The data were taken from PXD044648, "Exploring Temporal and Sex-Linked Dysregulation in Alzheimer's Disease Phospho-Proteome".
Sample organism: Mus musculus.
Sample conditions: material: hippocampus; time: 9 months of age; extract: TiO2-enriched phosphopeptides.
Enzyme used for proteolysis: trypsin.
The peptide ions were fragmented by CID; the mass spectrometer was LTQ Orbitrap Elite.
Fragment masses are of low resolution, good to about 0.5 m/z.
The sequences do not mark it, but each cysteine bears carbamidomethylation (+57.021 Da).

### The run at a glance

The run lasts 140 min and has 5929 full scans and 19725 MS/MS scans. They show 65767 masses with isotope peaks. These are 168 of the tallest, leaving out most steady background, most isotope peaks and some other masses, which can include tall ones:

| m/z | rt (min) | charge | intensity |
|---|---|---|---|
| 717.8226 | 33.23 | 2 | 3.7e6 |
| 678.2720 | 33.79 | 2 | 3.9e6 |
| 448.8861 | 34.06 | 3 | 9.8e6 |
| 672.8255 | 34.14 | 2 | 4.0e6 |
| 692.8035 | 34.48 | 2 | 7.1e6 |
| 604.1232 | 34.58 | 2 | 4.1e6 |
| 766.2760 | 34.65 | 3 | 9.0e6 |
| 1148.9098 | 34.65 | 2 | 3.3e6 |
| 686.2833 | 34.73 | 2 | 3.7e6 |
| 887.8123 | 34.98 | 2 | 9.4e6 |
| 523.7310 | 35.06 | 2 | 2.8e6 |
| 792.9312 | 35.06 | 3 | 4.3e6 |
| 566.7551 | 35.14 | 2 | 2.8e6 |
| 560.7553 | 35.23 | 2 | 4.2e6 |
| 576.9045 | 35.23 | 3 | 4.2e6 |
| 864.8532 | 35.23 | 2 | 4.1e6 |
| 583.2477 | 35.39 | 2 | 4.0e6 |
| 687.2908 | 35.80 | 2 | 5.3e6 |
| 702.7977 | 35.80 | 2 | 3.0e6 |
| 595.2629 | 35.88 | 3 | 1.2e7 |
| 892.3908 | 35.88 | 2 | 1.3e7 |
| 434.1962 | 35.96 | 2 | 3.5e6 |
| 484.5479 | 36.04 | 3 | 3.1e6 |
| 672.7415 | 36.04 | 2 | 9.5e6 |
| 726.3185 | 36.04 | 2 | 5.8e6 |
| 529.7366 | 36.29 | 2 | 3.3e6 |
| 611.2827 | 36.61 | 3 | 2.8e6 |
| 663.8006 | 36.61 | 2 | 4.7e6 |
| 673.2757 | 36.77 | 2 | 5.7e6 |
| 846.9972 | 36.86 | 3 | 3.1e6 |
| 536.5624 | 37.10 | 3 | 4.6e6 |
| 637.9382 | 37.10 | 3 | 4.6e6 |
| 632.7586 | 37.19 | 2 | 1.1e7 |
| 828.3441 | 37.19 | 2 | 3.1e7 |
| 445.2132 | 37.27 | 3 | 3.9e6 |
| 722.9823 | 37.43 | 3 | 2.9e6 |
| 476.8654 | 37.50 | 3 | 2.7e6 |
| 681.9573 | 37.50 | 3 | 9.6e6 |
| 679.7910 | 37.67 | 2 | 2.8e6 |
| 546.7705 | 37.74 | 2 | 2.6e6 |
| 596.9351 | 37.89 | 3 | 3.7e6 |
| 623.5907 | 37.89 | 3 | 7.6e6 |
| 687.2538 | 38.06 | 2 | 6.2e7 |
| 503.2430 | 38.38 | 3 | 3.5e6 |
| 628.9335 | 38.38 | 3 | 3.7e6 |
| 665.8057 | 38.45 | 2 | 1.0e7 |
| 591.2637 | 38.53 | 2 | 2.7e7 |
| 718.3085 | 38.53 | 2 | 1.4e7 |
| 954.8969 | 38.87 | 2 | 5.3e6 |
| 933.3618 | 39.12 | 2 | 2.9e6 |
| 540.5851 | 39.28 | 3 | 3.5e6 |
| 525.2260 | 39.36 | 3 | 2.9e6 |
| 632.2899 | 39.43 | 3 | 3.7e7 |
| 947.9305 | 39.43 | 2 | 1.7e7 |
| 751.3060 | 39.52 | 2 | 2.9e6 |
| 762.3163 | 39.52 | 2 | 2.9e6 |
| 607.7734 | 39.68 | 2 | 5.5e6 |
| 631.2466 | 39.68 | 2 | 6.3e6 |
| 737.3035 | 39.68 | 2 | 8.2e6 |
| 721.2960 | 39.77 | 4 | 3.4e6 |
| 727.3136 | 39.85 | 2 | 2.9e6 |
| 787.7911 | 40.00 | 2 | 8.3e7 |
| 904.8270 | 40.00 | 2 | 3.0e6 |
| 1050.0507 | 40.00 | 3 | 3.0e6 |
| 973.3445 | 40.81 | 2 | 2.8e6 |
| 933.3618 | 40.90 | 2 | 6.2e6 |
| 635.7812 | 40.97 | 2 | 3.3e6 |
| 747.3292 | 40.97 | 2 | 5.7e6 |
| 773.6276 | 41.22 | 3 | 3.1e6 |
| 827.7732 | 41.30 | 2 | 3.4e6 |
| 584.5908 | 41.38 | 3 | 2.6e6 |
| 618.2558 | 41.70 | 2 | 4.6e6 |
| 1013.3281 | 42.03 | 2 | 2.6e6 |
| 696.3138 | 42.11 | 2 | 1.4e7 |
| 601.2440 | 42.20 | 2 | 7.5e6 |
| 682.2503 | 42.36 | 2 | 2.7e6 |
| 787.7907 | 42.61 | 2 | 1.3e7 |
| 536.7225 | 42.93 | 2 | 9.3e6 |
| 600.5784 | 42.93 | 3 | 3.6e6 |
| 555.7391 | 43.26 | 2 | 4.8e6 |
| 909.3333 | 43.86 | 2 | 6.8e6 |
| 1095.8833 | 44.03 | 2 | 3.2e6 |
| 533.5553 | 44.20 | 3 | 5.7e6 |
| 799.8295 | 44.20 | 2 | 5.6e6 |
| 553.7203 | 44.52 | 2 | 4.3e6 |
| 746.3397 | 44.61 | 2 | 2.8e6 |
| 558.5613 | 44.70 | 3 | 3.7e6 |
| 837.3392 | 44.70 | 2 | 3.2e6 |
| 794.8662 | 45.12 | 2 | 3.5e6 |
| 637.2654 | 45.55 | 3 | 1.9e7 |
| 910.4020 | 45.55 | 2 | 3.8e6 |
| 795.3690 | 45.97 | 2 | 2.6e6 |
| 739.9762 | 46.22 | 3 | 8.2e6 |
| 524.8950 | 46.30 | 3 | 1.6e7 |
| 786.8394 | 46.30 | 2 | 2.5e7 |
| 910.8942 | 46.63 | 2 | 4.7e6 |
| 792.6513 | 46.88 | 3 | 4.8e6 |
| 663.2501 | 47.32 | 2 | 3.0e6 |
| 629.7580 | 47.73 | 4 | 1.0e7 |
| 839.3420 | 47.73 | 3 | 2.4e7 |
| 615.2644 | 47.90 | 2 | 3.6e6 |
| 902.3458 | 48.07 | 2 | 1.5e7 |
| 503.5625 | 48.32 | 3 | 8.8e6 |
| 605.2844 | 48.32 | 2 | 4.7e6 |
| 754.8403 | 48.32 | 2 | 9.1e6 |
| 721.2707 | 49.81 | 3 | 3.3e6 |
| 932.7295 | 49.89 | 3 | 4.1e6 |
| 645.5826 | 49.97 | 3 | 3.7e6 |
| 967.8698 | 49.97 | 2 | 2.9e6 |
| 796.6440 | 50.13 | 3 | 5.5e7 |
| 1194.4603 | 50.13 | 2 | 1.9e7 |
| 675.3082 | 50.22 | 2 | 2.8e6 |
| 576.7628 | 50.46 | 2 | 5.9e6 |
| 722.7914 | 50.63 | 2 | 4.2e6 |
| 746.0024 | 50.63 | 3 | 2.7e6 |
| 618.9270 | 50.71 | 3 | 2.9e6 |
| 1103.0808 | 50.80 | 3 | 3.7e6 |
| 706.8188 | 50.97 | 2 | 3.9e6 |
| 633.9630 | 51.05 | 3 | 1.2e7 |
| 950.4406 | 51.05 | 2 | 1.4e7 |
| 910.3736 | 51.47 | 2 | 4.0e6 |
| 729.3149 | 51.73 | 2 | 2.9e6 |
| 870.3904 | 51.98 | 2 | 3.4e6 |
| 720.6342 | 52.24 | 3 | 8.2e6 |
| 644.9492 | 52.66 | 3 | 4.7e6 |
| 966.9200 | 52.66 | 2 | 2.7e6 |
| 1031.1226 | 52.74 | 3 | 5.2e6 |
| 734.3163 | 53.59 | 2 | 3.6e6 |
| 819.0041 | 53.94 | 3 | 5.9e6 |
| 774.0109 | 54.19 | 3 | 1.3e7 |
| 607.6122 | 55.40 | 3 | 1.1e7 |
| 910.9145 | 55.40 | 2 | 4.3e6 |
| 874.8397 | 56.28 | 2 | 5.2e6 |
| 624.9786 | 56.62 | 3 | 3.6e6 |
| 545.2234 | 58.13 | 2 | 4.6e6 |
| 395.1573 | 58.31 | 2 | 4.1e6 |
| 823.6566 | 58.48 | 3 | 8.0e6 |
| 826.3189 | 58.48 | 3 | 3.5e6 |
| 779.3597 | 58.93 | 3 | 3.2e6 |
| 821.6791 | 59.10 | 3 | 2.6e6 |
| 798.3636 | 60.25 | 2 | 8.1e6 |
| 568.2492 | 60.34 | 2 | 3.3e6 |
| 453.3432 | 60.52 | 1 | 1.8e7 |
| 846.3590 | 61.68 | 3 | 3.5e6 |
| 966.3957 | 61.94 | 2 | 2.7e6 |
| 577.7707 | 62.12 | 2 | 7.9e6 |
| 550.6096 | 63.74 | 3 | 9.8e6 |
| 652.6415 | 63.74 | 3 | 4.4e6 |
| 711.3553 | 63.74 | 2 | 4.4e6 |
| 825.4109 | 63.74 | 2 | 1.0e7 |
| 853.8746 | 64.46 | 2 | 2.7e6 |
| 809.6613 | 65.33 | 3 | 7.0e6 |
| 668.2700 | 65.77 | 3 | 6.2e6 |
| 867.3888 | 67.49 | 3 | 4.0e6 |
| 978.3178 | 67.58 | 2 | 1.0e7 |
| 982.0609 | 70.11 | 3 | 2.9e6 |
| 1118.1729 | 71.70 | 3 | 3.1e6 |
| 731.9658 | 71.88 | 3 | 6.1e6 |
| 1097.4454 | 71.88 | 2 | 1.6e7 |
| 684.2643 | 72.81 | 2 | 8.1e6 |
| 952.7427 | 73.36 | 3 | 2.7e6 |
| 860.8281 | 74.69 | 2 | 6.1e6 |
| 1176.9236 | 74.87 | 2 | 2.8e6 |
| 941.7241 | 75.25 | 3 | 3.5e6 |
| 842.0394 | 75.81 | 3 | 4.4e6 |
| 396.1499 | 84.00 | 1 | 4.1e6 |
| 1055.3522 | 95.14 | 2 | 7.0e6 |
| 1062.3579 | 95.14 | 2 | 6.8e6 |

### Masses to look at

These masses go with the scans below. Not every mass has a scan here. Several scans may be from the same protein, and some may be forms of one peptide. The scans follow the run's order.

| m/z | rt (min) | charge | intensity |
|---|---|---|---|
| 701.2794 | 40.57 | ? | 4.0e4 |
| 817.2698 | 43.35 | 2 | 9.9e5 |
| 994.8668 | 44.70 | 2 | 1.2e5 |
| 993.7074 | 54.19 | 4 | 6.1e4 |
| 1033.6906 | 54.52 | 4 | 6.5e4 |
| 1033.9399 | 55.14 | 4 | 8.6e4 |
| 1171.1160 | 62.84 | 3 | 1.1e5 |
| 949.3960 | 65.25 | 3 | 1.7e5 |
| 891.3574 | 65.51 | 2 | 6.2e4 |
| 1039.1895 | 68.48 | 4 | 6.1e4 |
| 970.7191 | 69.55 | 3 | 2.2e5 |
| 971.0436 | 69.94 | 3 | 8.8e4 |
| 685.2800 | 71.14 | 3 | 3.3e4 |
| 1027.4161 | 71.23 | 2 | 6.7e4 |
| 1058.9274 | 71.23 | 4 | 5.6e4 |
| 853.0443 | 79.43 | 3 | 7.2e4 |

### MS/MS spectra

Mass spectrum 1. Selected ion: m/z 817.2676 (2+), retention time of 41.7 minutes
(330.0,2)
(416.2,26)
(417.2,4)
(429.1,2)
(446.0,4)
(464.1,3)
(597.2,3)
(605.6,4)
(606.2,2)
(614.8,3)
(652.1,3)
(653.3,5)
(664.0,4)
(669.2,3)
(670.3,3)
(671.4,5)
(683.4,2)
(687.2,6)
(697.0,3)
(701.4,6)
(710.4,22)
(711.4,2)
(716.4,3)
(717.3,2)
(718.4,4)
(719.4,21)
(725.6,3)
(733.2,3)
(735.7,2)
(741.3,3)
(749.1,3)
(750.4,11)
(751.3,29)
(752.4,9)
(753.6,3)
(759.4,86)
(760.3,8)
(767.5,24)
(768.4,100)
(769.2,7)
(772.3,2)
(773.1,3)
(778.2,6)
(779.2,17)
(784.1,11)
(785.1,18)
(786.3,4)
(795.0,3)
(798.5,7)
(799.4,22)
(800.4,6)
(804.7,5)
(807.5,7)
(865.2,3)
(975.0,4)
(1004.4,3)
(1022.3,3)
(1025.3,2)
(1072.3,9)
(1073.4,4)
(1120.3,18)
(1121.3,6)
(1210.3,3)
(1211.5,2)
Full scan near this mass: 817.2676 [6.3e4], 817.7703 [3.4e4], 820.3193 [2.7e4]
Annotated peaks: 416.2 y4, 597.2 y5, 751.3 y7, 1072.3 y10, 653.3 y7-H3PO4, 464.1 b5-H3PO4, 785.1 b8-H3PO4, 865.2 b8-H2O, 1120.3 b11-H3PO4, 768.4 precursor-H3PO4²⁺, 417.2 y4 iso1, 752.4 y7 iso1, 786.3 b8-H3PO4 iso1, 1073.4 y10 iso1, 1121.3 b11-H3PO4 iso1
First choice: SGYS[+79.9663]SPGS[+79.9663]PGT[+79.9663]PGSR
Confidence: very low, 35%
Also possible: SGYSS[+79.9663]PGS[+79.9663]PGT[+79.9663]PGSR (very low, 30%); S[+79.9663]GYSSPGS[+79.9663]PGT[+79.9663]PGSR (very low, 5%)
These differ only in where the modification sits.

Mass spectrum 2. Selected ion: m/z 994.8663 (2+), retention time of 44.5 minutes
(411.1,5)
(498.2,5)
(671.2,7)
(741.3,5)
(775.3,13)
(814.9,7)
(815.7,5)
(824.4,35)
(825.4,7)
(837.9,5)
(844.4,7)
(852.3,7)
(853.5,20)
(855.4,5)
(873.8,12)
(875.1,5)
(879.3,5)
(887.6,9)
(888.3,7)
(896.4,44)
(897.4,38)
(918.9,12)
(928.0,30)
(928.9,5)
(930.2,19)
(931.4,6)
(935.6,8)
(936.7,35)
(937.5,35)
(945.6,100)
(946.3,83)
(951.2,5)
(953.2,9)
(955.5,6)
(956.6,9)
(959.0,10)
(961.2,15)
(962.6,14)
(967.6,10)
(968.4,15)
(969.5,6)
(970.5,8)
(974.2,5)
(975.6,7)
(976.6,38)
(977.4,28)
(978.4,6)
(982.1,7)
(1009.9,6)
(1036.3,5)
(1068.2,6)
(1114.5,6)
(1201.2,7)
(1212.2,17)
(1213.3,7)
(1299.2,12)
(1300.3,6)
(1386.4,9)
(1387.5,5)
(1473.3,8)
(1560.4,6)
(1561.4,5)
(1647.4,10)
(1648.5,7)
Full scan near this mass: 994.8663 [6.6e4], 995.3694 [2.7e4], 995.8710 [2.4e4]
Annotated peaks: 671.2 y5, 953.2 y7, 1068.2 y8, 1212.2 y10, 1299.2 y11, 1386.4 y12, 1473.3 y13, 1560.4 y14, 1647.4 y15, 824.4 y15²⁺, 873.8 y16²⁺, 930.2 y17²⁺, 1036.3 b11, 855.4 y7-H3PO4, 970.5 y8-H3PO4, 1114.5 y10-H3PO4, 1201.2 y11-H3PO4, 775.3 y15-H3PO4²⁺, 411.1 b4-H2O, 498.2 b5-H2O, 945.6 precursor-H3PO4²⁺, 1213.3 y10 iso1, 1561.4 y14 iso1
First choice: ELVSSSSSGSDS[+79.9663]DS[+79.9663]EVEK
Confidence: moderate, 80%
Also possible: ELVSSSSS[+79.9663]GSDSDS[+79.9663]EVEK (very low, 5%)
These differ only in where the modification sits.

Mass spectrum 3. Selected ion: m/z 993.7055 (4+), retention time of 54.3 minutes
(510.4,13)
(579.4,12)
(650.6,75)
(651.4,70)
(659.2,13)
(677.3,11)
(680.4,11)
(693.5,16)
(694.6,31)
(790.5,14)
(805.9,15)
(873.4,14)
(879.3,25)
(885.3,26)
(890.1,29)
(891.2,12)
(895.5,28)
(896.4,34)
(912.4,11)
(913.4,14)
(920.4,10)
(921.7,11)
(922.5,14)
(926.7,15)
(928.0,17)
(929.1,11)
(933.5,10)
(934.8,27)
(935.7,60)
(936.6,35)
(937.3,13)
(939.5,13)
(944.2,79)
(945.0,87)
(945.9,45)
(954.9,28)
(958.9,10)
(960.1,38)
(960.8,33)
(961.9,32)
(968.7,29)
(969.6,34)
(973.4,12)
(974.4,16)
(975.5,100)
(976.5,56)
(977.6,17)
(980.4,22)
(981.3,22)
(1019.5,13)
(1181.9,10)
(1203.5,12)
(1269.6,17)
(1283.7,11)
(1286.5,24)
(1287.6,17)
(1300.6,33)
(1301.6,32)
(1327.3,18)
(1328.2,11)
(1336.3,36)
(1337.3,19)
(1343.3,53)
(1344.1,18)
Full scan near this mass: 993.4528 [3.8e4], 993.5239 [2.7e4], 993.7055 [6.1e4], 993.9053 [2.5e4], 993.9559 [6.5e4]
Annotated peaks: 579.4 y5, 680.4 y6, 922.5 y8, 1019.5 y9, 510.4 y9²⁺, 1203.5 y11, 1300.6 y12, 694.6 y13²⁺, 980.4 y18²⁺, 1343.3 y25²⁺, 1286.5 b12, 1336.3 b25²⁺, 912.4 b8-NH3, 1269.6 b12-NH3, 1327.3 b25-H2O²⁺, 1283.7 b24-H2O²⁺ or y12-NH3, 1287.6 b12 iso1, 1301.6 y12 iso1
First choice: NIQQDNSEAGTQPQVQTDGQQTSQSPPSPELTSEESK with an M+1 precursor
Confidence: high, 85%

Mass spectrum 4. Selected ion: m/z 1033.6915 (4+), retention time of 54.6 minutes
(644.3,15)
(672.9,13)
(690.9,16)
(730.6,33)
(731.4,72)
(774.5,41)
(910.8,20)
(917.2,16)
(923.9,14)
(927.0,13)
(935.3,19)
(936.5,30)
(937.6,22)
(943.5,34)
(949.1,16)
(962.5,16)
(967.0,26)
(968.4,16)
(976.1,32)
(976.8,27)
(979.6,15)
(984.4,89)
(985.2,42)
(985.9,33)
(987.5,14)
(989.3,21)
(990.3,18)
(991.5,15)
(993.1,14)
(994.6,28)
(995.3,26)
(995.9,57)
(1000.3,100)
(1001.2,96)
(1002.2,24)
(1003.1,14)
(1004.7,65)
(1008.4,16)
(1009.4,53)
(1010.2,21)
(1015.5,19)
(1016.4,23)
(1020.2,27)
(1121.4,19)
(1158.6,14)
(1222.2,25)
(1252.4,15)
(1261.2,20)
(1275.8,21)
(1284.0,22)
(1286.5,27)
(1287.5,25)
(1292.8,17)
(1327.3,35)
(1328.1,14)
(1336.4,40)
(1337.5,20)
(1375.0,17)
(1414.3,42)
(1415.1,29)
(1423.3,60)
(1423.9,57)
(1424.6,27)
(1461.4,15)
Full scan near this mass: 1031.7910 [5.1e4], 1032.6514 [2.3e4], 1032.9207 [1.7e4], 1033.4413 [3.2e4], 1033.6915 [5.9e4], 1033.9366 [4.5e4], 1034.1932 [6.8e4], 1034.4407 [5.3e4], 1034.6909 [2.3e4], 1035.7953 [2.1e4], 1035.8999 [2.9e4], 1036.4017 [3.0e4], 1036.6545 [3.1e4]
Annotated peaks: 690.9 y12²⁺, 774.5 y13²⁺, 1261.2 y22²⁺, 1423.3 y25²⁺, 1000.3 b9, 1158.6 b11, 1286.5 b12, 1292.8 b24²⁺, 1327.3 b25-H3PO4²⁺, 1424.6 b26²⁺ or b27-H3PO4²⁺, 1009.4 precursor-H3PO4⁴⁺, 1287.5 b12 iso1
First choice: NIQQDNSEAGTQPQVQTDGQQTSQS[+79.9663]PPSPELTS[+79.9663]EESK with an M+1 precursor
Confidence: very low, 20%
Also possible: NIQQDNSEAGTQPQVQTDGQQTSQS[+79.9663]PPSPELTSEES[+79.9663]K with an M+1 precursor (very low, 20%); NIQQDNSEAGTQPQVQTDGQQTSQS[+79.9663]PPS[+79.9663]PELTSEESK with an M+1 precursor (very low, 10%); NIQQDNSEAGTQPQVQTDGQQTSQS[+79.9663]PPSPELT[+79.9663]SEESK with an M+1 precursor (very low, 10%)
These differ only in where the modification sits.

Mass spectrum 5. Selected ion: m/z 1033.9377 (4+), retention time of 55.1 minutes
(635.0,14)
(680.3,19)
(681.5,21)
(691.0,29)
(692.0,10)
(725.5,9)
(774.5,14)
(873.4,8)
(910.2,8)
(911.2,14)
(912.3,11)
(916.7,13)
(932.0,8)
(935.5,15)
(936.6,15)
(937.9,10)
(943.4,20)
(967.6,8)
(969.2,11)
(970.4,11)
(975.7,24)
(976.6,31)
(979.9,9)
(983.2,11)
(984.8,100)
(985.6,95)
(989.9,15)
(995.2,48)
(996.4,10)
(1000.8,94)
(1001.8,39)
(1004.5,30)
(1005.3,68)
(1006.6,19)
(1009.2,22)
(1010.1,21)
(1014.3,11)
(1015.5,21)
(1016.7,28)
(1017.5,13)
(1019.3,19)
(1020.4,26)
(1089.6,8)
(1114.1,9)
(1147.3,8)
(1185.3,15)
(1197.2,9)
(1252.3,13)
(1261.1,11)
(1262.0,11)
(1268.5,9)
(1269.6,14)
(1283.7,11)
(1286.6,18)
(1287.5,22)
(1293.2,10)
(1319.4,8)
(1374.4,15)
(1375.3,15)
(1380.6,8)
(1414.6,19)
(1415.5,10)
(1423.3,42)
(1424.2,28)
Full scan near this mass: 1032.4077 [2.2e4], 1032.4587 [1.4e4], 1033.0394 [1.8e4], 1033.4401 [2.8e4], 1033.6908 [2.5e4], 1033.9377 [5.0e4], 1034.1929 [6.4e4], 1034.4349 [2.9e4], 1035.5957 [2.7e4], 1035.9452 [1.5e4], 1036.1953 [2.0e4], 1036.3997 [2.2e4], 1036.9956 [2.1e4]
Annotated peaks: 680.3 y6, 1019.3 y9, 1380.6 y12, 691.0 y12²⁺, 774.5 y13²⁺, 1197.2 y21²⁺, 1261.1 y22²⁺, 1423.3 y25²⁺, 1286.6 b12, 1006.6 b19²⁺, 1185.3 b22²⁺, 1268.5 b12-H2O, 1269.6 b12-NH3, 969.2 b18-H2O²⁺, 1283.7 y11 or b24-H2O²⁺, 1374.4 y25-H3PO4²⁺ or y24²⁺, 1009.2 precursor-H3PO4⁴⁺
First choice: NIQQDNSEAGTQPQVQTDGQQTSQS[+79.9663]PPS[+79.9663]PELTSEESK with an M+2 precursor
Confidence: moderate, 70%
Also possible: NIQQDNSEAGTQPQVQTDGQQTSQS[+79.9663]PPSPELTSEES[+79.9663]K with an M+2 precursor (very low, 5%); NIQQDNSEAGTQPQVQTDGQQTSQS[+79.9663]PPSPELTS[+79.9663]EESK with an M+2 precursor (very low, 5%)
These differ only in where the modification sits.

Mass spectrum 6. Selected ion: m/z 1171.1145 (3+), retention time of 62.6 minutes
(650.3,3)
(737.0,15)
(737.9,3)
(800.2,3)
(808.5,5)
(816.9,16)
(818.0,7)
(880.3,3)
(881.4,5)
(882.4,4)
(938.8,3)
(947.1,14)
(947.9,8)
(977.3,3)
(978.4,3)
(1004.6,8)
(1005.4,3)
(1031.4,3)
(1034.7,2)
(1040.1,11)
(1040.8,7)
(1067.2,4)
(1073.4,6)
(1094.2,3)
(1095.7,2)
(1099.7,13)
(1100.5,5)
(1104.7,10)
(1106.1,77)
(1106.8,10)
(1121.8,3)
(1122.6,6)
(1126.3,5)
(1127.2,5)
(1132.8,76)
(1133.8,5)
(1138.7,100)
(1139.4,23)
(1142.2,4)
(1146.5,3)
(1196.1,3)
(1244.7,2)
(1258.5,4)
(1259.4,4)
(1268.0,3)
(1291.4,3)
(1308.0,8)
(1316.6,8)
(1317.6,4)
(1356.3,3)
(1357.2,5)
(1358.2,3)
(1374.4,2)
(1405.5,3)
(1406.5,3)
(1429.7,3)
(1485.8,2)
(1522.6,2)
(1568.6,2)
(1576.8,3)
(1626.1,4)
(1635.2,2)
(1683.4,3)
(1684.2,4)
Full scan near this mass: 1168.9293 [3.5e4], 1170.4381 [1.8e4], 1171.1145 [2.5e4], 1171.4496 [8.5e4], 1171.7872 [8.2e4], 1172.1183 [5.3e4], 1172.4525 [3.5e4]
Annotated peaks: 650.3 y6, 880.3 y8, 816.9 y14²⁺, 881.4 y15²⁺, 947.1 y16²⁺, 1004.6 y17²⁺, 1040.1 y18²⁺, 1104.7 y19²⁺, 1106.1 y28³⁺, 1316.6 b22²⁺, 1429.7 y25-H3PO4²⁺, 1099.7 y28-H2O³⁺, 1406.5 b13-H3PO4, 1576.8 b28-H3PO4²⁺, 737.0 y13²⁺ or y19³⁺, 1138.7 precursor-H3PO4³⁺
First choice: VPTEEEDGS[+79.9663]S[+79.9663]LEADMECPNQRPTESSDVDK
Confidence: moderate, 70%
Also possible: VPT[+79.9663]EEEDGSS[+79.9663]LEADMECPNQRPTESSDVDK (very low, 25%)
These differ only in where the modification sits.

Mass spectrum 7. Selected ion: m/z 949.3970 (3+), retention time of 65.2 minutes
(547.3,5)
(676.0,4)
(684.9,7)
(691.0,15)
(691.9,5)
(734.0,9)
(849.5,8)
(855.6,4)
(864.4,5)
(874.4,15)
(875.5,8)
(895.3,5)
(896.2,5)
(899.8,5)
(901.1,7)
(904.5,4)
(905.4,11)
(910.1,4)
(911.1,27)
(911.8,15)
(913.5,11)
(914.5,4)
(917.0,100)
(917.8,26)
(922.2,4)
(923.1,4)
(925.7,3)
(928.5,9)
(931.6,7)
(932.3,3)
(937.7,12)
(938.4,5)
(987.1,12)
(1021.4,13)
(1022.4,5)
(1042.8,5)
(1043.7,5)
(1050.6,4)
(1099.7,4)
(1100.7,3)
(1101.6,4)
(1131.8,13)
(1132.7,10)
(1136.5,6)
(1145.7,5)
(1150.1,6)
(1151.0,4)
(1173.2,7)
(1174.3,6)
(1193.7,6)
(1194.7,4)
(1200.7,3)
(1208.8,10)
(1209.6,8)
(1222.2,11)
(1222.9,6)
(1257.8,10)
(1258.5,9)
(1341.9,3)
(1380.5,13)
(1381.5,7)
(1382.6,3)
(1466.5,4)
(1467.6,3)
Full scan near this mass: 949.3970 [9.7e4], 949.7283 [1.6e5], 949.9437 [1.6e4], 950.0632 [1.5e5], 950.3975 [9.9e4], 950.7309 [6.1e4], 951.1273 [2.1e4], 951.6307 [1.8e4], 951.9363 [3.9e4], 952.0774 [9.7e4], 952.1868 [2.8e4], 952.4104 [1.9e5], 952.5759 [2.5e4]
Annotated peaks: 547.3 y5, 874.4 y8, 1021.4 y9, 1136.5 y10, 1380.5 y12, 691.0 y12²⁺, 1099.7 y19²⁺, 1150.1 y20²⁺, 1222.2 y22²⁺, 1257.8 y23²⁺, 849.5 b9, 1466.5 b14, 734.0 b14²⁺, 913.5 b17²⁺, 987.1 b18²⁺, 1050.6 y19-H3PO4²⁺, 1173.2 y22-H3PO4²⁺, 684.9 b14-H3PO4²⁺, 864.4 b17-H3PO4²⁺, 1208.8 y23-H3PO4²⁺ or b23-H3PO4²⁺, 917.0 precursor-H3PO4³⁺, 875.5 y8 iso1, 1022.4 y9 iso1, 1381.5 y12 iso1, 1467.6 b14 iso1
First choice: M[+15.9949]GQAGSTISNS[+79.9663]HAQPFDFPDDSQNAK
Confidence: moderate, 70%
Also possible: M[+15.9949]GQAGSTIS[+79.9663]NSHAQPFDFPDDSQNAK (very low, 25%)
These differ only in where the modification sits.

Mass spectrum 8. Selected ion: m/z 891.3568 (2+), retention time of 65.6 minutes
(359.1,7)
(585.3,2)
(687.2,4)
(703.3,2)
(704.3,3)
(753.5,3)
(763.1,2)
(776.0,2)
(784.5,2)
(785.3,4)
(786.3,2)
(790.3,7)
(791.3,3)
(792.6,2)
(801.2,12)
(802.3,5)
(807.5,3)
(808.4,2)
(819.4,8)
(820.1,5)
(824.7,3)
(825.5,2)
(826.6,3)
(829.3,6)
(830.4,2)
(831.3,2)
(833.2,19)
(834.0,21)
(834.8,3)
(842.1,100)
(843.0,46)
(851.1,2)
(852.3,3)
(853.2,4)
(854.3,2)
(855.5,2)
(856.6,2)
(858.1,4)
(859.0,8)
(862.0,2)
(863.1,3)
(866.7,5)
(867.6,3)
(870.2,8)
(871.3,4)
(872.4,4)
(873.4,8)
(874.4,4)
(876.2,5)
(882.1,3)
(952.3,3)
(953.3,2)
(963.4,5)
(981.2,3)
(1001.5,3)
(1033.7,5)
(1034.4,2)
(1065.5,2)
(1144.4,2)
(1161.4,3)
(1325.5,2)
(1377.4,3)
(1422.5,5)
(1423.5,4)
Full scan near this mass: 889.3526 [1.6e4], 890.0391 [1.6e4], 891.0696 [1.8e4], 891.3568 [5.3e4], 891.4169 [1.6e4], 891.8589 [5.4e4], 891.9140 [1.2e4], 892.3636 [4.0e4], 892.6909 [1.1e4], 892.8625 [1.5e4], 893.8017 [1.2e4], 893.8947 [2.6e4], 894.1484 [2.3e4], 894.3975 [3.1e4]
Annotated peaks: 704.3 y5, 801.2 y6, 1001.5 y8, 1161.4 y9, 1377.4 y11, 687.2 y5-NH3, 703.3 y6-H3PO4, 790.3 y7-H3PO4, 870.2 y7-H2O, 763.1 b7-H2O, 876.2 b8-H2O, 963.4 b9-H2O, 842.1 precursor-H3PO4²⁺, 791.3 y7-H3PO4 iso1, 802.3 y6 iso1
First choice: EFGASECISPQDFS[+79.9663]K
Confidence: high, 95%
Also possible: EFGASECIS[+79.9663]PQDFSK (very low, 5%)
These differ only in where the modification sits.

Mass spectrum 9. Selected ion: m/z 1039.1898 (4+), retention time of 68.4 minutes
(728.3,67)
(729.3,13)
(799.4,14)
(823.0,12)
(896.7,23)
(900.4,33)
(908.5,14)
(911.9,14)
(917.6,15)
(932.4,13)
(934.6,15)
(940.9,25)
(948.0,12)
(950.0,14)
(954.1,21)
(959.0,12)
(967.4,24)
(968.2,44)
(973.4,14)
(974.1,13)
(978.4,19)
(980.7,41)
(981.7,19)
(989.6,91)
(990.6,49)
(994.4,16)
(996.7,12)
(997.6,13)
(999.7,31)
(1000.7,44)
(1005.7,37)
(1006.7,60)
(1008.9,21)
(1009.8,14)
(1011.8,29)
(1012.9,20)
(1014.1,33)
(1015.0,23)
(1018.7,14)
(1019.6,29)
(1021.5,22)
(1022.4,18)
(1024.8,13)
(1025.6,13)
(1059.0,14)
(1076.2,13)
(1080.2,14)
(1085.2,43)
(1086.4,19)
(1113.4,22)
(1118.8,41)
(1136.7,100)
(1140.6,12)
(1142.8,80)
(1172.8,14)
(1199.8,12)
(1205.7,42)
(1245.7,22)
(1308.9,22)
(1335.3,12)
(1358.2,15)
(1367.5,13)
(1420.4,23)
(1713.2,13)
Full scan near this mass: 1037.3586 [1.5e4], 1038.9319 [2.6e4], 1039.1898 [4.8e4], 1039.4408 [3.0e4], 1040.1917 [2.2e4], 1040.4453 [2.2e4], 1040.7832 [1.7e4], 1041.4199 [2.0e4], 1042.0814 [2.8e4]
Annotated peaks: 728.3 y6, 900.4 y8, 999.7 y9, 1420.4 b27²⁺, 729.3 y6 iso1
First choice: ES[+79.9663]PPQPPADDGAEEPGSETSDAKST[+79.9663]PTAEDVTAPLVDER with an M+1 precursor
Confidence: very low, 15%
Also possible: ES[+79.9663]PPQPPADDGAEEPGSETSDAKS[+79.9663]TPTAEDVTAPLVDER with an M+1 precursor (very low, 5%); ES[+79.9663]PPQPPADDGAEEPGSETSDAKSTPT[+79.9663]AEDVTAPLVDER with an M+1 precursor (very low, 5%); ES[+79.9663]PPQPPADDGAEEPGSETSDAKSTPTAEDVT[+79.9663]APLVDER with an M+1 precursor (very low, 5%)
These differ only in where the modification sits.

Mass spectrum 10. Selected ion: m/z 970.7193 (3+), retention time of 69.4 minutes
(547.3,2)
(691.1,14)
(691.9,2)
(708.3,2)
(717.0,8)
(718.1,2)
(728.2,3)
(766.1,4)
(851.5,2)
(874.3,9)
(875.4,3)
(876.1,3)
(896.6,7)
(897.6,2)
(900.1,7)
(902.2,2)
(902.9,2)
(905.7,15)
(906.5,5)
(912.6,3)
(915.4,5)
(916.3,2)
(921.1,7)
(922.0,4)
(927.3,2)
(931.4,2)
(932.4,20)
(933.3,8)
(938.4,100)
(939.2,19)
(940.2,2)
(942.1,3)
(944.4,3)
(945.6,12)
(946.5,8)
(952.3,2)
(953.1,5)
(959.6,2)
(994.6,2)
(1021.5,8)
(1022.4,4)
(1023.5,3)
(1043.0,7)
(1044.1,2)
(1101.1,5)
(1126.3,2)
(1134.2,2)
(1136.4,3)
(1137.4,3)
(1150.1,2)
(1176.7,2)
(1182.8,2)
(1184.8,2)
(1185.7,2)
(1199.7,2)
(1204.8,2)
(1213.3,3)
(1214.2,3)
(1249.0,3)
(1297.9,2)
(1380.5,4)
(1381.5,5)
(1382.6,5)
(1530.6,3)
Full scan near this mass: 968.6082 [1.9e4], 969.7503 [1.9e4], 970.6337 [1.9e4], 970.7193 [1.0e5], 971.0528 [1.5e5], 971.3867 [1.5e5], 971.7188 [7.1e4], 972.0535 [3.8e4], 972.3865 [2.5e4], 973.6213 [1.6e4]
Annotated peaks: 547.3 y5, 874.3 y8, 1021.5 y9, 1136.4 y10, 1380.5 y12, 691.1 y12²⁺, 959.6 y17²⁺, 1043.0 y18²⁺, 1530.6 b14, 945.6 b17²⁺, 1101.1 y20-H3PO4²⁺, 728.2 b8-H3PO4, 717.0 b14-H3PO4²⁺, 896.6 b17-H3PO4²⁺, 938.4 precursor-H3PO4³⁺, 875.4 y8 iso1, 1022.4 y9 iso1, 1137.4 y10 iso1
First choice: MGQAGS[+79.9663]TIS[+79.9663]NSHAQPFDFPDDSQNAK
Confidence: low, 60%
Also possible: MGQAGS[+79.9663]TISNS[+79.9663]HAQPFDFPDDSQNAK (very low, 30%)
These differ only in where the modification sits.

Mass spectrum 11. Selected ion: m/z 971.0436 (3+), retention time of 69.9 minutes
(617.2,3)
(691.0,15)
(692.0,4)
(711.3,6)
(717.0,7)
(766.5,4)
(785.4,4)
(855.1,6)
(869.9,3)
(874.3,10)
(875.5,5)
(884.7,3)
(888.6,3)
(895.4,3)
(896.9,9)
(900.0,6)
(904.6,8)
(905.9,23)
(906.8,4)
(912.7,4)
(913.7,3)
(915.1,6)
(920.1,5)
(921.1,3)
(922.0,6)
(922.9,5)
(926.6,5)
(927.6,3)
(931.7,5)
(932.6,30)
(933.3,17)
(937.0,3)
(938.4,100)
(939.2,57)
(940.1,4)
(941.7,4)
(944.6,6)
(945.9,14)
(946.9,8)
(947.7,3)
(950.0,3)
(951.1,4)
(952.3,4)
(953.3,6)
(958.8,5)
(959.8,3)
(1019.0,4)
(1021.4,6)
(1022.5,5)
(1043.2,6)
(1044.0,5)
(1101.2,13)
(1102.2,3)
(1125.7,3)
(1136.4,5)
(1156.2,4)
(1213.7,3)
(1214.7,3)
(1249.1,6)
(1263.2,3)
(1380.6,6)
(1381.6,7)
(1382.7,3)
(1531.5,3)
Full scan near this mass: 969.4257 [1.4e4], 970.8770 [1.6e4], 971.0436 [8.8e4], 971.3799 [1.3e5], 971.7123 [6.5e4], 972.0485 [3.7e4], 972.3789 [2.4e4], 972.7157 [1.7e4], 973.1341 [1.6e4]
Annotated peaks: 874.3 y8, 1021.4 y9, 1136.4 y10, 1380.6 y12, 691.0 y12²⁺, 1531.5 b14, 945.9 b17²⁺, 933.3 y16-H2O²⁺, 1249.1 y23-H3PO4²⁺, 896.9 b17-H3PO4²⁺, 1019.0 b19-H3PO4²⁺, 938.4 precursor-H3PO4³⁺, 875.5 y8 iso1, 1022.5 y9 iso1
First choice: MGQAGST[+79.9663]ISN[+0.9840]S[+79.9663]HAQPFDFPDDSQNAK
Confidence: very low, 30%
Also possible: MGQAGST[+79.9663]ISNS[+79.9663]HAQ[+0.9840]PFDFPDDSQNAK (very low, 25%)

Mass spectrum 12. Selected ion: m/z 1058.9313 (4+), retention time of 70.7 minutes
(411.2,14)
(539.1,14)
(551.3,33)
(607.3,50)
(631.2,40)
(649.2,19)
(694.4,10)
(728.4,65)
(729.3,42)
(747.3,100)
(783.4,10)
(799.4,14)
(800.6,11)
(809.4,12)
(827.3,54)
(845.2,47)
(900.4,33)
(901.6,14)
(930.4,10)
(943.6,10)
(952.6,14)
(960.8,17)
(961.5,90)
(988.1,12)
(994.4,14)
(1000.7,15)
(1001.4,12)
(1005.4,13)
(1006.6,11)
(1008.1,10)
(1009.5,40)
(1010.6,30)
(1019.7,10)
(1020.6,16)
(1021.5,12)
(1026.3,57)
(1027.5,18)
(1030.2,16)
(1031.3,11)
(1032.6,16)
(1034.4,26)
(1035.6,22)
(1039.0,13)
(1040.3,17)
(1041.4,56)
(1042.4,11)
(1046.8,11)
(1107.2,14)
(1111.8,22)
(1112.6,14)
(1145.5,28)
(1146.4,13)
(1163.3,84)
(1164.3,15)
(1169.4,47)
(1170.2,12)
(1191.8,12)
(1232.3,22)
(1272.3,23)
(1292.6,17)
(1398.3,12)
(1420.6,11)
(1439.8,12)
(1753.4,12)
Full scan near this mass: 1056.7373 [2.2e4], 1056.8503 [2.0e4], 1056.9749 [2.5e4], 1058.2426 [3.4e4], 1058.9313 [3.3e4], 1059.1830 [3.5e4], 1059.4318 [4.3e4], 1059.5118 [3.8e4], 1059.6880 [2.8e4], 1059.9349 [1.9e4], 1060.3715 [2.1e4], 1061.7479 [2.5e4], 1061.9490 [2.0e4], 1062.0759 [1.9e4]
Annotated peaks: nothing assigned
First choice: unidentified

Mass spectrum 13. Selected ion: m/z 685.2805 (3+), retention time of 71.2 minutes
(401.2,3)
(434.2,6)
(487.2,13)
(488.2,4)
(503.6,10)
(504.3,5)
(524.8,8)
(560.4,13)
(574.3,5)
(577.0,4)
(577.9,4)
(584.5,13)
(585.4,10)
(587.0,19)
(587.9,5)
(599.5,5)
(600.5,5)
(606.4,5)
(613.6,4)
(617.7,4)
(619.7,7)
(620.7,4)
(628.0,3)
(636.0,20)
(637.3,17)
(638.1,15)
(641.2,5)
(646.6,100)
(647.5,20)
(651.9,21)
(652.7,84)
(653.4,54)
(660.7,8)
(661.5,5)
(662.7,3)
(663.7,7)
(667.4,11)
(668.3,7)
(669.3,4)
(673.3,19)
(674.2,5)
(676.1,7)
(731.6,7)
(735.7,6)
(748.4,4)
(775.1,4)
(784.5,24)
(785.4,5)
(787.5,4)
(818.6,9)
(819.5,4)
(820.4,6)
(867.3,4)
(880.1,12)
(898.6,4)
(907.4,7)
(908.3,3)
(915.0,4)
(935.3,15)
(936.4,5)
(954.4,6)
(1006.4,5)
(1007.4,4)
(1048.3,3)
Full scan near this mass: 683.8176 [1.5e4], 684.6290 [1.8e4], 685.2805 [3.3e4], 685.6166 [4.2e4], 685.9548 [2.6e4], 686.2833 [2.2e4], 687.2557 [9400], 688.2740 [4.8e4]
Annotated peaks: 673.3 y5, 820.4 y6, 935.3 y7, 1048.3 y8, 574.3 y9²⁺, 784.5 y13²⁺, 487.2 b4, 907.4 b8, 1006.4 b9, 503.6 b9²⁺, 560.4 b10²⁺, 652.7 precursor-H3PO4³⁺, 674.2 y5 iso1, 908.3 b8 iso1, 936.4 y7 iso1, 1007.4 b9 iso1
First choice: NDQEPPPEVLDFS[+79.9663]DDEK
Confidence: very high, 99%

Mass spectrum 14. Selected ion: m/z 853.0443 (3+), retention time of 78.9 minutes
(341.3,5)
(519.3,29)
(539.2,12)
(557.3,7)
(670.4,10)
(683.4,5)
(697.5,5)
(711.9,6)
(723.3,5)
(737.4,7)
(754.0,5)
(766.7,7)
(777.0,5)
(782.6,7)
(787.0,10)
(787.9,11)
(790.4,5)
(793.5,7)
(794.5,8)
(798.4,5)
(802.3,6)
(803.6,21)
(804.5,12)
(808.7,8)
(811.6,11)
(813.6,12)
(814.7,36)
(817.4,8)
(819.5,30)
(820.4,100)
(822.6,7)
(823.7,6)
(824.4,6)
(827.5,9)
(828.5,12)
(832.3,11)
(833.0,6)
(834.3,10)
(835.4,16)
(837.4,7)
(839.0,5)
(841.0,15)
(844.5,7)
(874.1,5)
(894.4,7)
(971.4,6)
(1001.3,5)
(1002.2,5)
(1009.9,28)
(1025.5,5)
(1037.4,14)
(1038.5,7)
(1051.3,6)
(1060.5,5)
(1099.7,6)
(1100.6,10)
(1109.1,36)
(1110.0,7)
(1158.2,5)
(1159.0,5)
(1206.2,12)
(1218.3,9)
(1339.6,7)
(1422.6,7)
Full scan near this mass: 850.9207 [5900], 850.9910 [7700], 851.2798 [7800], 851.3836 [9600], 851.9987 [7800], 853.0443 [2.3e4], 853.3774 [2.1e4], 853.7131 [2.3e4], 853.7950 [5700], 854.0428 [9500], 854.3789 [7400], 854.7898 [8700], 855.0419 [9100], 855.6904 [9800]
Annotated peaks: 557.3 y5, 1037.4 y9, 519.3 y9²⁺, 1218.3 y10, 723.3 y12²⁺, 766.7 y13²⁺, 832.3 y14²⁺, 1009.9 y17²⁺, 1109.1 y19²⁺, 341.3 b3, 539.2 b5, 894.4 b8, 1025.5 b9, 1339.6 b12, 670.4 b12²⁺, 874.1 b15²⁺, 1206.2 b21²⁺, 1422.6 b13-H3PO4, 711.9 b13-H3PO4²⁺, 820.4 precursor-H3PO4³⁺, 1038.5 y9 iso1
First choice: LQVPTPEEMSNLT[+79.9663]PESS[+79.9663]PELAK
Confidence: moderate, 80%
Also possible: LQVPTPEEMSNLT[+79.9663]PES[+79.9663]SPELAK (very low, 15%)
These differ only in where the modification sits.

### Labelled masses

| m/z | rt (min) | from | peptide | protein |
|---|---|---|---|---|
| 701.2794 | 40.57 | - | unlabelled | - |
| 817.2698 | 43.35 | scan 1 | SGYS[+79.9663]SPGS[+79.9663]PGT[+79.9663]PGSR (only a guess) | Mapt, if the peptide is right |
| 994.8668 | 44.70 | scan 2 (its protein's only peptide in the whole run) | ELVSSSSSGSDS[+79.9663]DS[+79.9663]EVEK (site uncertain) | Sub1 (rests on one peptide) |
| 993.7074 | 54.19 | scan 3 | NIQQDNSEAGTQPQVQTDGQQTSQSPPSPELTSEESK with an M+1 precursor | Hsph1 |
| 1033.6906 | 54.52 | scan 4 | NIQQDNSEAGTQPQVQTDGQQTSQS[+79.9663]PPSPELTS[+79.9663]EESK with an M+1 precursor (only a guess) | Hsph1, if the peptide is right |
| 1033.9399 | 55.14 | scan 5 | NIQQDNSEAGTQPQVQTDGQQTSQS[+79.9663]PPS[+79.9663]PELTSEESK with an M+2 precursor (uncertain) | Hsph1, if the peptide is right |
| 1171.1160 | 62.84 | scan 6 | VPTEEEDGS[+79.9663]S[+79.9663]LEADMECPNQRPTESSDVDK (site uncertain) | Hsph1 |
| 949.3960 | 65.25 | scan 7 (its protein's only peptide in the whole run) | M[+15.9949]GQAGSTISNS[+79.9663]HAQPFDFPDDSQNAK (site uncertain) | Gja1 (rests on one peptide) |
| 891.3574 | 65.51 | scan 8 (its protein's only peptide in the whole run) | EFGASECISPQDFS[+79.9663]K (site uncertain) | Adh5 (rests on one peptide) |
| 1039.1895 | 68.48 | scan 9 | ES[+79.9663]PPQPPADDGAEEPGSETSDAKST[+79.9663]PTAEDVTAPLVDER with an M+1 precursor (only a guess) | Mapt, if the peptide is right |
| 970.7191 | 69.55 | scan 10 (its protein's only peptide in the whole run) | MGQAGS[+79.9663]TIS[+79.9663]NSHAQPFDFPDDSQNAK (site uncertain) | Gja1 (rests on one peptide) |
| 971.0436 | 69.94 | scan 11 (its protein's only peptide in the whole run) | MGQAGST[+79.9663]ISN[+0.9840]S[+79.9663]HAQPFDFPDDSQNAK (only a guess) | Gja1, if the peptide is right (rests on one peptide) |
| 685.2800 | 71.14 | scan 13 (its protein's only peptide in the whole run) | NDQEPPPEVLDFS[+79.9663]DDEK | Naf1 (rests on one peptide) |
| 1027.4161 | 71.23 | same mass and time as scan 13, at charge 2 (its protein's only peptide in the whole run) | NDQEPPPEVLDFS[+79.9663]DDEK | Naf1 (rests on one peptide) |
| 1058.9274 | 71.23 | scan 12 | unlabelled | - |
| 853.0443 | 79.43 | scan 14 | LQVPTPEEMSNLT[+79.9663]PESS[+79.9663]PELAK (site uncertain) | Brsk2 |

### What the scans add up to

- Scans 3 and 6: 2 peptides of Heat shock protein 105 kDa (Hsph1, Q61699). These scans cover residues 501-567 of its 858 residues. Scans 4 and 5 may belong here too.